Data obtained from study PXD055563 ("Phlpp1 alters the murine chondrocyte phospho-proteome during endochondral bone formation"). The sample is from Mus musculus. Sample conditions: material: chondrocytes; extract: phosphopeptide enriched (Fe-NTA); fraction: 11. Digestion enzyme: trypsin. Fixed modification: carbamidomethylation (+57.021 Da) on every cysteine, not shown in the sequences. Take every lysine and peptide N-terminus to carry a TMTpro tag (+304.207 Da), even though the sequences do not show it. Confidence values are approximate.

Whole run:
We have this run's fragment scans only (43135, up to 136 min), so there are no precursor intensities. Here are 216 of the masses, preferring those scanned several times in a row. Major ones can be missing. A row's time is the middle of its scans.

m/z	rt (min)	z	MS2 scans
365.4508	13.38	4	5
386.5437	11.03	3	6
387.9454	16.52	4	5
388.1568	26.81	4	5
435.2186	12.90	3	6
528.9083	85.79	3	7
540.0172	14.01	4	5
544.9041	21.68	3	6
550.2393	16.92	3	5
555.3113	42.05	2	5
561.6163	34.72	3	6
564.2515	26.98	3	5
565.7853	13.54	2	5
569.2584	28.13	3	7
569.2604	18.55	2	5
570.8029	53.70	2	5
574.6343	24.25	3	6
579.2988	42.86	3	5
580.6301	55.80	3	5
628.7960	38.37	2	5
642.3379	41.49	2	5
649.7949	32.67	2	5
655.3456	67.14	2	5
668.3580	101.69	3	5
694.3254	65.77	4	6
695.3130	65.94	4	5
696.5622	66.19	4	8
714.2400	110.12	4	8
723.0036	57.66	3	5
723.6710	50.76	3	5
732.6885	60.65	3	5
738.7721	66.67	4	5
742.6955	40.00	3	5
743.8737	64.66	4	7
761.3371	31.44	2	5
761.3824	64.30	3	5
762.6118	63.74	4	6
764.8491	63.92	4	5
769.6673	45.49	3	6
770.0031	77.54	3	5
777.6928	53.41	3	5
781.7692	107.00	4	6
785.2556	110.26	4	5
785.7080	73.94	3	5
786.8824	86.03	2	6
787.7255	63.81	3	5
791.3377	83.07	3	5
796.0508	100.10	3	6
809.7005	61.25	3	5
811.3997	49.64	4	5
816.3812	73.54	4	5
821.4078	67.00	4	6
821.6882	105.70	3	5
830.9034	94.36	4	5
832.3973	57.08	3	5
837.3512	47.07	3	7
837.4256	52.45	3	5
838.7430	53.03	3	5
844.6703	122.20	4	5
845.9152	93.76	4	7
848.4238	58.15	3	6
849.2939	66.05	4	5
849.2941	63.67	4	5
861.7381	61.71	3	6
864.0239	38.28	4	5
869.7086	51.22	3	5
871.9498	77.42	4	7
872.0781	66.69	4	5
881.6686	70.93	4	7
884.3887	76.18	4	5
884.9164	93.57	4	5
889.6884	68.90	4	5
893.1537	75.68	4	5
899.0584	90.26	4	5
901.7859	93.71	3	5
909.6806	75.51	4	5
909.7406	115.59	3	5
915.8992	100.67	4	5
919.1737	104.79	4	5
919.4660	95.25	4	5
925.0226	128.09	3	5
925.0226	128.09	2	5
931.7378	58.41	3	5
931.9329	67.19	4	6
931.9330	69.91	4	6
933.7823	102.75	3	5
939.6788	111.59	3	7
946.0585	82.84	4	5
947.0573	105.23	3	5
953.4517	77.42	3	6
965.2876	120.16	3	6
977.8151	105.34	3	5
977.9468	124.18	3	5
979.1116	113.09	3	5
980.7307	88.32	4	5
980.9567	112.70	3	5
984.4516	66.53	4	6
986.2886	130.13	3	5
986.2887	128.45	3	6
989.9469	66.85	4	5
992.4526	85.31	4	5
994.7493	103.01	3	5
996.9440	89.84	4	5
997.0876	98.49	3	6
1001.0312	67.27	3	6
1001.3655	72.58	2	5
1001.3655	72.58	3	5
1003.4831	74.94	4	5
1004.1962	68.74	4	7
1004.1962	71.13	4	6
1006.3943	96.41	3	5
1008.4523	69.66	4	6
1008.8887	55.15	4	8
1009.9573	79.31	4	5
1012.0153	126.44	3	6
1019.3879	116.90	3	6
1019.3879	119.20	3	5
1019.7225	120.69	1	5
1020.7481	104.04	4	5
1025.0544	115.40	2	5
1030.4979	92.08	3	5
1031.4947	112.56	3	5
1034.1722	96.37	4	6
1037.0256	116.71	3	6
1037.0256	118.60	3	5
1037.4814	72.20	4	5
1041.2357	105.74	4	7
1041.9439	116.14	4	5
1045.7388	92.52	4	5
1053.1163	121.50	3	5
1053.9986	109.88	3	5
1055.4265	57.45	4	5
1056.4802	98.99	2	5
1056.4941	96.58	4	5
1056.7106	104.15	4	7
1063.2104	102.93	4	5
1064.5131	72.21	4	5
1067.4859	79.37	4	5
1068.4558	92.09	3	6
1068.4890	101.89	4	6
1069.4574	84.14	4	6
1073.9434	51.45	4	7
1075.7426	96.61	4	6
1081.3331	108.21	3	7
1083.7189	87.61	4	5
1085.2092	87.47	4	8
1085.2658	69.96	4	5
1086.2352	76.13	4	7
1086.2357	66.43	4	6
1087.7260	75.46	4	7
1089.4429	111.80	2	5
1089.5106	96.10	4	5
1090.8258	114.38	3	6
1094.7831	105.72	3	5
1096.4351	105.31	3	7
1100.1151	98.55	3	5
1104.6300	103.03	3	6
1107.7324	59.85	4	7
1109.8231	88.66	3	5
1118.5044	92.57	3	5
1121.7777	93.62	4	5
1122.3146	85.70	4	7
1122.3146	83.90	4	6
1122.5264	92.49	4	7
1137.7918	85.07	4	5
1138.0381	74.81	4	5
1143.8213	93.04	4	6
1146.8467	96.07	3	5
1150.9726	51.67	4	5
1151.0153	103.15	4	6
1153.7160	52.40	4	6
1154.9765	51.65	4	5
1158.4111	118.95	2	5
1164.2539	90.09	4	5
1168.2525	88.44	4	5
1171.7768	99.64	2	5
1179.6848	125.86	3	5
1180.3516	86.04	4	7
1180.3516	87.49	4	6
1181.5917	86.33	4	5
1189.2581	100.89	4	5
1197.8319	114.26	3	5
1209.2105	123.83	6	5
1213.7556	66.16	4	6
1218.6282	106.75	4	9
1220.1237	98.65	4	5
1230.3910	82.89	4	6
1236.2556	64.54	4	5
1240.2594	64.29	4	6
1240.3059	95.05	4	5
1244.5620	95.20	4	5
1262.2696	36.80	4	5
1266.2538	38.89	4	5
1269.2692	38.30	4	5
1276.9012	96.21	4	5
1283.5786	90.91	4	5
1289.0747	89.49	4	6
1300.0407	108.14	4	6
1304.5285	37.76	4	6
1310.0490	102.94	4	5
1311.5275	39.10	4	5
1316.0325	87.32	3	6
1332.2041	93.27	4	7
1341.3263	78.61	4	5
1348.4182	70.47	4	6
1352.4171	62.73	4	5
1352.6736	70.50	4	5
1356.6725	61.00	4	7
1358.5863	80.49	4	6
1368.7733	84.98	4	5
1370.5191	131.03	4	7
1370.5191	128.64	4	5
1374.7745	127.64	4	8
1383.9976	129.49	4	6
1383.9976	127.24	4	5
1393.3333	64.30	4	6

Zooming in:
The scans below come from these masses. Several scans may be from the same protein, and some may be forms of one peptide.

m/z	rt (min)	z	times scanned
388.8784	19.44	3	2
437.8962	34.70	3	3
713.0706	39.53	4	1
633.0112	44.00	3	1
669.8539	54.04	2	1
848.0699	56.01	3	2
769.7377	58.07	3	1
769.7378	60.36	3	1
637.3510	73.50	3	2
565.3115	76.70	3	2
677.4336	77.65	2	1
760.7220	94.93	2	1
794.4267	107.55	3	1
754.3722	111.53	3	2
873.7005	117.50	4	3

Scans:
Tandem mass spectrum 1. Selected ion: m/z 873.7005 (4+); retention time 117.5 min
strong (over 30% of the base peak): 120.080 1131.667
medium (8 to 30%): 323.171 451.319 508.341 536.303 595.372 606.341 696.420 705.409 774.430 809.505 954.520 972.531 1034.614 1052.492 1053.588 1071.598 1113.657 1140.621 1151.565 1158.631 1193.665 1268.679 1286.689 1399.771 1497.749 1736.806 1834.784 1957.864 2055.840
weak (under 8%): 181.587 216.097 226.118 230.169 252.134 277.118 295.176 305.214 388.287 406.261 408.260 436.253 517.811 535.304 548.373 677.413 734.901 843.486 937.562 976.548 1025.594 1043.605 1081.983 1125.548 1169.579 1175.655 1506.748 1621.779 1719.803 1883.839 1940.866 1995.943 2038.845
Peptide: TEAVS[+79.9663]PTVSQLSAVFENSEPPGALTSGK
Estimated confidence: 0.99
From: Neurabin-1 (Ppp1r9a, H3BJD6)
Annotation:
451.319 → y1
508.341 → y2
595.372 → y3
696.420 → y4
809.505 → y5
937.562 → y7
1034.614 → y8
517.811 → y8²⁺
1131.667 → y9
406.261 → b1
535.304 → b2
606.341 → b3
705.409 → b4
1169.579 → b8
1497.749 → b11
1113.657 → y9-H2O
774.430 → b5-H3PO4
972.531 → b7-H3PO4
1052.492 → b7-H2O
1071.598 → b8-H3PO4
1151.565 → b8-H2O
1158.631 → b9-H3PO4
1286.689 → b10-H3PO4
1399.771 → b11-H3PO4
677.413 → a4
216.097 → internal SQ
226.118 → internal PGA
252.134 → internal PPG
277.118 → internal FE
323.171 → internal PPGA
436.253 → internal PPGAL
120.080 → imm. F
305.214 → cleaved tag

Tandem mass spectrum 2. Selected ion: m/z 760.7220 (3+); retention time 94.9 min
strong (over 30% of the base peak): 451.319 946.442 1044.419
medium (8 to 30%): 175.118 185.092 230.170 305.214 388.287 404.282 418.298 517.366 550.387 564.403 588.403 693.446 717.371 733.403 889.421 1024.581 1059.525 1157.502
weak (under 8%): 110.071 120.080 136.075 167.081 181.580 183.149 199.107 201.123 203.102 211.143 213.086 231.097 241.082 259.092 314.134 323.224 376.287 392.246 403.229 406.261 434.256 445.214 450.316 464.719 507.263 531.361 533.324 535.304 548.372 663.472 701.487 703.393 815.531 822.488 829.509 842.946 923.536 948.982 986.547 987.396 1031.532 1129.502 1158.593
Peptide: IDS[+79.9663]DGDGLVTTEELK
Estimated confidence: 0.99
From: Reticulocalbin-1 (Rcn1, Q05186)
Annotation:
451.319 → y1
564.403 → y2
693.446 → y3
822.488 → y4
923.536 → y5
1024.581 → y6
733.403 → y11²⁺
418.298 → b1
533.324 → b2
987.396 → b6
1044.419 → b7
1157.502 → b8
717.371 → b4-H3PO4
889.421 → b6-H3PO4
946.442 → b7-H3PO4
1059.525 → b8-H3PO4
1158.593 → b9-H3PO4
1129.502 → a8
185.092 → internal TT-H2O
201.123 → internal VT
203.102 → internal TT
213.086 → internal TE-H2O
231.097 → internal TE
241.082 → internal EE-H2O
259.092 → internal EE
305.214 → cleaved tag

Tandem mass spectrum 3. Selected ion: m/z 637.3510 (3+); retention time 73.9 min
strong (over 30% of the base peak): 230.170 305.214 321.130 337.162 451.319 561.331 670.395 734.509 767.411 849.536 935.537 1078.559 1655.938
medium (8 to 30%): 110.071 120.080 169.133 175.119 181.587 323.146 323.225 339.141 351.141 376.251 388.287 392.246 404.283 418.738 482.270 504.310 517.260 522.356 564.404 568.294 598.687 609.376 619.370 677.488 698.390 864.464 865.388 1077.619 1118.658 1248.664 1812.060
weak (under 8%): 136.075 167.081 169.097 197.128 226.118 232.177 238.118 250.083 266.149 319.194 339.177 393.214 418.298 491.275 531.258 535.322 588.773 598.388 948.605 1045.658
Peptide: no reliable match

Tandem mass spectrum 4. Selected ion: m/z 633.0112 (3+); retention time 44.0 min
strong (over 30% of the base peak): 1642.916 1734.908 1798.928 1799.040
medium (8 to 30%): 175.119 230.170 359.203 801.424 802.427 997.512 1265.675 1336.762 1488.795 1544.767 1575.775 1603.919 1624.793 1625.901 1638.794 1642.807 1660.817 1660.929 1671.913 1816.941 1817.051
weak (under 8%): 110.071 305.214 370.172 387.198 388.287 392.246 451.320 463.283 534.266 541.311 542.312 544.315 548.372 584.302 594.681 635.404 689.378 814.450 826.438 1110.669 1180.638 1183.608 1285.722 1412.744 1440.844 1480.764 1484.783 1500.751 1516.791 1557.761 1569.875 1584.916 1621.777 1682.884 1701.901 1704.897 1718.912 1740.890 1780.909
Peptide: SAPEHLKS[+79.9663]PSR
Estimated confidence: 0.90
From: Protein phosphatase Slingshot homolog 1 (Ssh1, Q76I79)
Annotation:
175.119 → y1
359.203 → y3
392.246 → b1
463.283 → b2
689.378 → b4
826.438 → b5
1110.669 → y7-H3PO4
1336.762 → y9-H3PO4
1440.844 → b8-H3PO4
1704.897 → b10-H2O
110.071 → imm. H
305.214 → cleaved tag

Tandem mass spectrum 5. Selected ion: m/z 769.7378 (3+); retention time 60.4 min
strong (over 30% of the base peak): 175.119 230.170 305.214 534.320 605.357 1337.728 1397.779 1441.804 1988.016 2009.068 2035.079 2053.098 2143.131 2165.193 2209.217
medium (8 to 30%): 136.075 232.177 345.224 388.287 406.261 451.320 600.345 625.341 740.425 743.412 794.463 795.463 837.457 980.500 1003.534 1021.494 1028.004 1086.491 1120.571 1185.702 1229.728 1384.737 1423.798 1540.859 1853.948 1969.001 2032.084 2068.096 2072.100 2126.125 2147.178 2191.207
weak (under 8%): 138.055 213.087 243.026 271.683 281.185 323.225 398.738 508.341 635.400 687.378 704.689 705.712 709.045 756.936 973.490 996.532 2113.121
Peptide: TQAYPDQKPGTS[+79.9663]GLR
Estimated confidence: 0.80
Not ruled out: TQAYPDQKPGT[+79.9663]SGLR, 0.15
Localization is not certain.
From: Phosphoglucomutase-1 (Pgm1, Q9D0F9)
Annotation for the leading candidate:
175.119 → y1
345.224 → y3
406.261 → b1
534.320 → b2
605.357 → b3
980.500 → b6
1540.859 → b8
1229.728 → y9-H3PO4
1441.804 → y11-H3PO4
136.075 → imm. Y
305.214 → cleaved tag

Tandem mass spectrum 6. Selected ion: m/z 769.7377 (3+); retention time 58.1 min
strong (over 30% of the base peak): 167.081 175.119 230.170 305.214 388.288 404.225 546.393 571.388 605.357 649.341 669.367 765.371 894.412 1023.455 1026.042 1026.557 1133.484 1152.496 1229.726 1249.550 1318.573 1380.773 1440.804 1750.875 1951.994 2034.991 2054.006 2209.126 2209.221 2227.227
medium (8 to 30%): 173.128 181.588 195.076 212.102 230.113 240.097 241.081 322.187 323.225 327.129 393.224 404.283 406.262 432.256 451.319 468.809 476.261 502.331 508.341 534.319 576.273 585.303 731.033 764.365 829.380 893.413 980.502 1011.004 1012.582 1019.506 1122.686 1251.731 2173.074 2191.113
Peptide: TQAYPDQKPGT[+79.9663]SGLR
Estimated confidence: 0.80
Not ruled out: TQAYPDQKPGTS[+79.9663]GLR, 0.05
Localization is not certain.
From: Phosphoglucomutase-1 (Pgm1, Q9D0F9)
Annotation for the leading candidate:
175.119 → y1
432.256 → y4
406.262 → b1
534.319 → b2
605.357 → b3
980.502 → b6
669.367 → y7-H3PO4
1229.726 → y9-H3PO4
305.214 → cleaved tag

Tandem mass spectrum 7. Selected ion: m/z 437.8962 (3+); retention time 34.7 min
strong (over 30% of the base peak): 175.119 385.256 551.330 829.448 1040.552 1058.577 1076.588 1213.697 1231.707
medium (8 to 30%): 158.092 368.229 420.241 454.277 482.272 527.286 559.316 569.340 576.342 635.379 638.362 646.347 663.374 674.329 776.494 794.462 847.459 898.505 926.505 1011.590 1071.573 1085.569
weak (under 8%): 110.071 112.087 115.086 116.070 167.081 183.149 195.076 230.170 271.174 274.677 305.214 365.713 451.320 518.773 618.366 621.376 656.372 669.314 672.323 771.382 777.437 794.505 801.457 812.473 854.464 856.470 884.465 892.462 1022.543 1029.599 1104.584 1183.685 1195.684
Peptide: DRSPS[+79.9663]PLR
Estimated confidence: 0.99
From: Calcium-regulated heat stable protein 1 (Carhsp1, Q9CR86)
Annotation:
175.119 → y1
385.256 → y3
420.241 → b1
576.342 → b2
663.374 → b3
158.092 → y1-NH3
271.174 → y2-NH3
368.229 → y3-NH3
454.277 → y4-H3PO4
551.330 → y5-H3PO4
638.362 → y6-H3PO4
794.462 → y7-H3PO4
559.316 → b2-NH3
646.347 → b3-NH3
829.448 → b5-H3PO4
926.505 → b6-H3PO4
635.379 → a3
112.087 → imm. R-NH3
305.214 → cleaved tag

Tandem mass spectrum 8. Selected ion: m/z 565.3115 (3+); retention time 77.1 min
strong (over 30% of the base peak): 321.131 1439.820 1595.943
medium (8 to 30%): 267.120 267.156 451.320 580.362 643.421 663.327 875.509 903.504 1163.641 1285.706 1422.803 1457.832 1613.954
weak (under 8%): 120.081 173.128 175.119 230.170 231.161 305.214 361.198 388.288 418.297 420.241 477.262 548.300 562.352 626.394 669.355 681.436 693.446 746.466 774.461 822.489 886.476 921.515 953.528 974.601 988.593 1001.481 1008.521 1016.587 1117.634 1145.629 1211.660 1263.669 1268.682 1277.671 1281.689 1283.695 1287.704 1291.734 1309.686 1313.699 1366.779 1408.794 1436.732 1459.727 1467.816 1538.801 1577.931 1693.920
Peptide: RLS[+79.9663]MEIEK
Estimated confidence: 0.90
Not ruled out: S[+79.9663]RIMELEK, 0.10
The fragments do not clearly separate these candidates.
From: Merlin (Nf2, P46662)
Annotation for the leading candidate:
451.320 → y1
580.362 → y2
693.446 → y3
822.489 → y4
953.528 → y5
231.161 → b1²⁺
1001.481 → b5
562.352 → y2-H2O
643.421 → b3-H3PO4
774.461 → b4-H3PO4
903.504 → b5-H3PO4
1016.587 → b6-H3PO4
1145.629 → b7-H3PO4
1693.920 → precursor
305.214 → cleaved tag

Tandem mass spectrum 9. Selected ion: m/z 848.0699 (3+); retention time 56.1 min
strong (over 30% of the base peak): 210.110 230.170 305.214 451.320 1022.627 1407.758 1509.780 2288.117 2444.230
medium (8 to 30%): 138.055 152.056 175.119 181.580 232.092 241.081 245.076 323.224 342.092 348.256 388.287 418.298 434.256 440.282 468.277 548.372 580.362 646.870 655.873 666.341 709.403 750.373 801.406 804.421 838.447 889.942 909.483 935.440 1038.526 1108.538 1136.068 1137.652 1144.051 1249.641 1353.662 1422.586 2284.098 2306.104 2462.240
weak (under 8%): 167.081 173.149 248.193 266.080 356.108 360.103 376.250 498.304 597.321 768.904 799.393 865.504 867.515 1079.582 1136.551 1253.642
Peptide: YES[+79.9663]GPDGGEEDGTGSLKR
Estimated confidence: 0.90
From: Kinesin light chain (Klc1, Q7M6Z9)
Annotation:
175.119 → y1
1022.627 → y7
1137.652 → y8
1509.780 → y12
889.942 → y15²⁺
468.277 → b1
597.321 → b2
666.341 → b3-H3PO4
935.440 → b6-H3PO4
1422.586 → b11-H3PO4
440.282 → a1
305.214 → cleaved tag

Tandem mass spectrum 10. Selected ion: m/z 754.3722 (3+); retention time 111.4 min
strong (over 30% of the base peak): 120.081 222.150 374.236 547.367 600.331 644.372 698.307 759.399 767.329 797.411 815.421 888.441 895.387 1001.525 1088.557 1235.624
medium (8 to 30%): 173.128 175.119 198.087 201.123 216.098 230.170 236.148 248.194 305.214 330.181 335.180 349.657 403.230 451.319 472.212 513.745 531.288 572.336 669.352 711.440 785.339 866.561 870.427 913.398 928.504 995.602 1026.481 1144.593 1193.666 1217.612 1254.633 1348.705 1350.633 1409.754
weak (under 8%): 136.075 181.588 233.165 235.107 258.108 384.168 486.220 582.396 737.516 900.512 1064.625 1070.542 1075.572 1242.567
Peptide: S[+79.9663]PESQLFSIEDIQEVR
Estimated confidence: 0.99
From: 1-phosphatidylinositol 4,5-bisphosphate phosphodiesterase delta-1 (Plcd1, Q8R3B1)
Annotation:
175.119 → y1
403.230 → y3
531.288 → y4
644.372 → y5
759.399 → y6
888.441 → y7
1001.525 → y8
1088.557 → y9
1235.624 → y10
1348.705 → y11
472.212 → b1
698.307 → b3
785.339 → b4
913.398 → b5
1026.481 → b6
870.427 → y7-H2O
1070.542 → y9-H2O
1217.612 → y10-H2O
600.331 → b3-H3PO4
767.329 → b4-H2O
815.421 → b5-H3PO4
895.387 → b5-H2O
928.504 → b6-H3PO4
1075.572 → b7-H3PO4
1242.567 → b8-H2O
173.128 → internal SI-CO
198.087 → internal SQ-H2O
201.123 → internal SI
216.098 → internal SQ
235.107 → internal FS
258.108 → internal QE
486.220 → internal EDIQ
120.081 → imm. F
305.214 → cleaved tag

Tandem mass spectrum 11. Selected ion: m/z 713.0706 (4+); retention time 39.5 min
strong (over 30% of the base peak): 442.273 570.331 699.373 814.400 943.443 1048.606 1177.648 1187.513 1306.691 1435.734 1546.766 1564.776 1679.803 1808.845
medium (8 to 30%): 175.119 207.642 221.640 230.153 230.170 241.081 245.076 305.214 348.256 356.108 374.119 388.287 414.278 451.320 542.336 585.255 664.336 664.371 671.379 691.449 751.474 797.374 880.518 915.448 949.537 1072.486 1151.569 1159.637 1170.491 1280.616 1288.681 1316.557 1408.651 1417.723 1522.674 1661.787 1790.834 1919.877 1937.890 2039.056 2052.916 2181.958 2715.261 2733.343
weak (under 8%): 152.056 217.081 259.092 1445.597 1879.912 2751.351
Peptide: HQEDEEDEEEEVS[+79.9663]ESGKR
Estimated confidence: 0.99
From: Pre-mRNA-splicing factor ATP-dependent RNA helicase DHX16 (Dhx16, Q921Y1)
Annotation:
175.119 → y1
751.474 → y4
880.518 → y5
442.273 → b1
221.640 → b1²⁺
570.331 → b2
699.373 → b3
814.400 → b4
943.443 → b5
1072.486 → b6
1187.513 → b7
1316.557 → b8
1445.597 → b9
949.537 → y6-H3PO4
1048.606 → y7-H3PO4
1177.648 → y8-H3PO4
1306.691 → y9-H3PO4
1435.734 → y10-H3PO4
1564.776 → y11-H3PO4
1679.803 → y12-H3PO4
1808.845 → y13-H3PO4
1937.890 → y14-H3PO4
2052.916 → y15-H3PO4
2181.958 → y16-H3PO4
797.374 → b4-NH3
1170.491 → b7-NH3
585.255 → b7-H2O²⁺
414.278 → a1
542.336 → a2
671.379 → a3
915.448 → a5
217.081 → internal ES
241.081 → internal EE-H2O
245.076 → internal ED
259.092 → internal EE
356.108 → internal EDE-H2O
374.119 → internal EDE
305.214 → cleaved tag

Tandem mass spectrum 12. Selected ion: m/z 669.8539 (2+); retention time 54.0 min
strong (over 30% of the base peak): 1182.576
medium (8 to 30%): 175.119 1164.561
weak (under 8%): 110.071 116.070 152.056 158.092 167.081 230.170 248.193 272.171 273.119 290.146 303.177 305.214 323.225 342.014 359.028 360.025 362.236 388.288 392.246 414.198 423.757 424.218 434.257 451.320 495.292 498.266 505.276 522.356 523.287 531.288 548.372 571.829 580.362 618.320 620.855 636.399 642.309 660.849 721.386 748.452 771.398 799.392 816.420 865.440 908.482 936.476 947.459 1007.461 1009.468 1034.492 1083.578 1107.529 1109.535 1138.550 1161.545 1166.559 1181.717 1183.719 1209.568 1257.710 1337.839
Peptide: SMPTSGALDR
Estimated confidence: 0.99
From: Phosphoglucomutase-1 (Pgm1, Q9D0F9)
Annotation:
175.119 → y1
290.146 → y2
531.288 → y5
618.320 → y6
816.420 → y8
947.459 → y9
392.246 → b1
523.287 → b2
721.386 → b4
865.440 → b6
936.476 → b7
158.092 → y1-NH3
273.119 → y2-NH3
799.392 → y8-NH3
505.276 → b2-H2O
495.292 → a2
908.482 → a7
660.849 → precursor-H2O²⁺
414.198 → internal PTSGA
305.214 → cleaved tag

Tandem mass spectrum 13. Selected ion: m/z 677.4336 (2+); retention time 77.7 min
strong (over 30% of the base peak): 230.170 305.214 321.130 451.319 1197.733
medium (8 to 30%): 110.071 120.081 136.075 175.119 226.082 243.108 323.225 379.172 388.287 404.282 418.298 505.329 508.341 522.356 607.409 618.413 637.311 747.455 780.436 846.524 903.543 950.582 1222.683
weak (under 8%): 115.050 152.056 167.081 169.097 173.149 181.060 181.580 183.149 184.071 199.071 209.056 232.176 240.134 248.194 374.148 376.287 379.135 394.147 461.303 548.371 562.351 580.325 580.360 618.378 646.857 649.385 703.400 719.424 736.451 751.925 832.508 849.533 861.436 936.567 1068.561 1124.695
Peptide: VTLEVGK
Estimated confidence: 0.99
From: Endothelial differentiation-related factor 1 (Edf1, Q9JMG1)
Annotation:
451.319 → y1
508.341 → y2
607.409 → y3
736.451 → y4
849.533 → y5
950.582 → y6
404.282 → b1
505.329 → b2
618.413 → b3
747.455 → b4
846.524 → b5
903.543 → b6
719.424 → y4-NH3
832.508 → y5-NH3
376.287 → a1
305.214 → cleaved tag

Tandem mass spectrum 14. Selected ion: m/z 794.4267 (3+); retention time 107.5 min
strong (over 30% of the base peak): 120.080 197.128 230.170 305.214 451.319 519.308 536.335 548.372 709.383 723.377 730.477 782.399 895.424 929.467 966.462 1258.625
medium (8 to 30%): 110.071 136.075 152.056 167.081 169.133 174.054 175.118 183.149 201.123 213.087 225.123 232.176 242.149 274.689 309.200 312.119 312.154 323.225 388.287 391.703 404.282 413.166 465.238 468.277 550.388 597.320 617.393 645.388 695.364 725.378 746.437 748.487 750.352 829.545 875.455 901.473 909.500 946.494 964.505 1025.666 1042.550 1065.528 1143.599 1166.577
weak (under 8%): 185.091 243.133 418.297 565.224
Peptide: YEQGFITDPVVLS[+79.9663]PK
Estimated confidence: 0.99
From: Inosine-5'-monophosphate dehydrogenase 2 (Impdh2, P24547)
Annotation:
451.319 → y1
548.372 → y2
274.689 → y2²⁺
468.277 → b1
597.320 → b2
725.378 → b3
782.399 → b4
929.467 → b5
1042.550 → b6
1143.599 → b7
1258.625 → b8
617.393 → y3-H3PO4
309.200 → y3-H3PO4²⁺
730.477 → y4-H3PO4
829.545 → y5-H3PO4
1025.666 → y7-H3PO4
901.473 → a5
169.133 → internal PV-CO
185.091 → internal DP-CO
197.128 → internal PV
213.087 → internal DP
312.154 → internal DPV
120.080 → imm. F
136.075 → imm. Y
305.214 → cleaved tag

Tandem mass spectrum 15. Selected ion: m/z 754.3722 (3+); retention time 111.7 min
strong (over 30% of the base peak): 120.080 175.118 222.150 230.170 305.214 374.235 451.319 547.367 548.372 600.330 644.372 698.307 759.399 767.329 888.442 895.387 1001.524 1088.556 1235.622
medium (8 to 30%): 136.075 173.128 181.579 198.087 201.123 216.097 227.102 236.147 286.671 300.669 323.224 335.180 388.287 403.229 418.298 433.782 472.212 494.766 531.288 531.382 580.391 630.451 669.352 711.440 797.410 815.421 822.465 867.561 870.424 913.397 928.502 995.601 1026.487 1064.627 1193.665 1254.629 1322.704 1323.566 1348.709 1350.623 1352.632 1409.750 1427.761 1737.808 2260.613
The same precursor as scan 10 and at about the same time. Recurring here: scan 10's y4, y5, y6, y7, y8, y9, y10 and y11.
Peptide: S[+79.9663]PESQLFSIEDIQEVR
Estimated confidence: 0.99
From: 1-phosphatidylinositol 4,5-bisphosphate phosphodiesterase delta-1 (Plcd1, Q8R3B1)
Annotation:
175.118 → y1
403.229 → y3
531.288 → y4
644.372 → y5
759.399 → y6
888.442 → y7
1001.524 → y8
1088.556 → y9
1235.622 → y10
1348.709 → y11
472.212 → b1
698.307 → b3
913.397 → b5
1026.487 → b6
870.424 → y7-H2O
600.330 → b3-H3PO4
767.329 → b4-H2O
815.421 → b5-H3PO4
895.387 → b5-H2O
928.502 → b6-H3PO4
173.128 → internal SI-CO
198.087 → internal SQ-H2O
201.123 → internal SI
216.097 → internal SQ
227.102 → internal PE
120.080 → imm. F
305.214 → cleaved tag

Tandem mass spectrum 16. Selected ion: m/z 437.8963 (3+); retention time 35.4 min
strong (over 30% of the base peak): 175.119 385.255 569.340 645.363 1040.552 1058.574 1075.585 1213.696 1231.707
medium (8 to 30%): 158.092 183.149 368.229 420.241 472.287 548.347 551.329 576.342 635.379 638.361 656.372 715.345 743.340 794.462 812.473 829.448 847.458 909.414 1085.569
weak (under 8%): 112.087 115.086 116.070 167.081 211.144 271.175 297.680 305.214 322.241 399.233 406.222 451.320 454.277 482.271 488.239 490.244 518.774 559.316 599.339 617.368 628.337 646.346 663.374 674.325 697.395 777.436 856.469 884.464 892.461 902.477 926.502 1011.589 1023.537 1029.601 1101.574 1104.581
Same precursor as scan 7. A modification may sit on another residue here, which would move the fragments between the two sites. Recurring here: that scan's b1, b2, y1 and y3.
Peptide: DRS[+79.9663]PSPLR
Estimated confidence: 0.98
From: Calcium-regulated heat stable protein 1 (Carhsp1, Q9CR86)
Annotation:
175.119 → y1
385.255 → y3
472.287 → y4
569.340 → y5
420.241 → b1
576.342 → b2
743.340 → b3
158.092 → y1-NH3
271.175 → y2-NH3
368.229 → y3-NH3
454.277 → y4-H2O
551.329 → y5-H2O
638.361 → y6-H3PO4
794.462 → y7-H3PO4
559.316 → b2-NH3
645.363 → b3-H3PO4
829.448 → b5-H3PO4
909.414 → b5-H2O
926.502 → b6-H3PO4
548.347 → a2
715.345 → a3
183.149 → internal PL-CO
211.144 → internal PL
112.087 → imm. R-NH3
305.214 → cleaved tag

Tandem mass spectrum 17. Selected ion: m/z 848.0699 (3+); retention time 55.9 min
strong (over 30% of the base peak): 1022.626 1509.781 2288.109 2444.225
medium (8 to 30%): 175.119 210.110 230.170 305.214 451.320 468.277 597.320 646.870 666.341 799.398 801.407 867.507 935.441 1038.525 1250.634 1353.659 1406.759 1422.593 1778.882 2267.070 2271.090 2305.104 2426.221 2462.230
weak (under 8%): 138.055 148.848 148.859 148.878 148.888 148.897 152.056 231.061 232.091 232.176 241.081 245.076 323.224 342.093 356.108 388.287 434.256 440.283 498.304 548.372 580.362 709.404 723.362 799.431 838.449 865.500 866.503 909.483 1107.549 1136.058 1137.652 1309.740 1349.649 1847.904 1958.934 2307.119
Same precursor as scan 9 and at about the same time. The peaks in common include that scan's b1, b2, y1, y7, y8 and y12.
Peptide: YES[+79.9663]GPDGGEEDGTGSLKR
Estimated confidence: 0.90
From: Kinesin light chain (Klc1, Q7M6Z9)
Annotation:
175.119 → y1
1022.626 → y7
1137.652 → y8
1509.781 → y12
1778.882 → y15
468.277 → b1
597.320 → b2
1847.904 → y16-H3PO4
666.341 → b3-H3PO4
723.362 → b4-H3PO4
935.441 → b6-H3PO4
1422.593 → b11-H3PO4
440.283 → a1
305.214 → cleaved tag

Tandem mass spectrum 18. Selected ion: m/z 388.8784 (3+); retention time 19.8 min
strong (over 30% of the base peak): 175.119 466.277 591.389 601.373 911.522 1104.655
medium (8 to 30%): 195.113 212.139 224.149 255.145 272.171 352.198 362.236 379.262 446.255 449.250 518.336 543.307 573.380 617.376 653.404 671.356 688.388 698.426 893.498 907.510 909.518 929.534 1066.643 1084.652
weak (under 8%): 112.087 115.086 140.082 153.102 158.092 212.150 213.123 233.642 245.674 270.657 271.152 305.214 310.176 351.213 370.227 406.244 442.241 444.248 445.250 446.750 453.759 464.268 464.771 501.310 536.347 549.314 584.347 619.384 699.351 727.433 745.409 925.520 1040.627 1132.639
Peptide: GRT[+79.9663]PPPR
Estimated confidence: 0.99
From: Ribonuclease 3 (Drosha, Q5HZJ0)
Annotation:
175.119 → y1
272.171 → y2
466.277 → y4
233.642 → y4²⁺
362.236 → b1
518.336 → b2
699.351 → b3
158.092 → y1-NH3
255.145 → y2-NH3
351.213 → y3-H2O
352.198 → y3-NH3
449.250 → y4-NH3
549.314 → y5-H3PO4
501.310 → b2-NH3
601.373 → b3-H3PO4
698.426 → b4-H3PO4
671.356 → a3
195.113 → internal PP
112.087 → imm. R-NH3
305.214 → cleaved tag

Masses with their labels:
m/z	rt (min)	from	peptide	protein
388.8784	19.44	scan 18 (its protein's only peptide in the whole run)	GRT[+79.9663]PPPR	Drosha (rests on one peptide)
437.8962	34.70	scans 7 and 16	DRSPS[+79.9663]PLR	Carhsp1
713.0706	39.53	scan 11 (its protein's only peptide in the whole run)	HQEDEEDEEEEVS[+79.9663]ESGKR	Dhx16 (rests on one peptide)
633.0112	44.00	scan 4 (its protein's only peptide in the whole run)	SAPEHLKS[+79.9663]PSR	Ssh1 (rests on one peptide)
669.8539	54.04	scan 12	SMPTSGALDR	Pgm1
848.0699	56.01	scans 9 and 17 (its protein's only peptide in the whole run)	YES[+79.9663]GPDGGEEDGTGSLKR	Klc1 (rests on one peptide)
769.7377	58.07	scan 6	TQAYPDQKPGT[+79.9663]SGLR (site uncertain)	Pgm1
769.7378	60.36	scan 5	TQAYPDQKPGTS[+79.9663]GLR (site uncertain)	Pgm1
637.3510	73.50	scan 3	unassigned	-
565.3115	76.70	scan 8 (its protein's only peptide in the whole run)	RLS[+79.9663]MEIEK	Nf2 (rests on one peptide)
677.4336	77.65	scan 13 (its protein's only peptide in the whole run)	VTLEVGK	Edf1 (rests on one peptide)
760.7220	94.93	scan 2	IDS[+79.9663]DGDGLVTTEELK	Rcn1
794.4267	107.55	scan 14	YEQGFITDPVVLS[+79.9663]PK	Impdh2
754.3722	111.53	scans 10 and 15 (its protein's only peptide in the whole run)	S[+79.9663]PESQLFSIEDIQEVR	Plcd1 (rests on one peptide)
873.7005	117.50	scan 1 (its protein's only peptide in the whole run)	TEAVS[+79.9663]PTVSQLSAVFENSEPPGALTSGK	Ppp1r9a (rests on one peptide)

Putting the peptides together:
- Scans 5, 6 and 12: 2 peptides of Phosphoglucomutase-1 (Pgm1, Q9D0F9). These scans cover residues 9-23 and 334-343 of its 562 residues.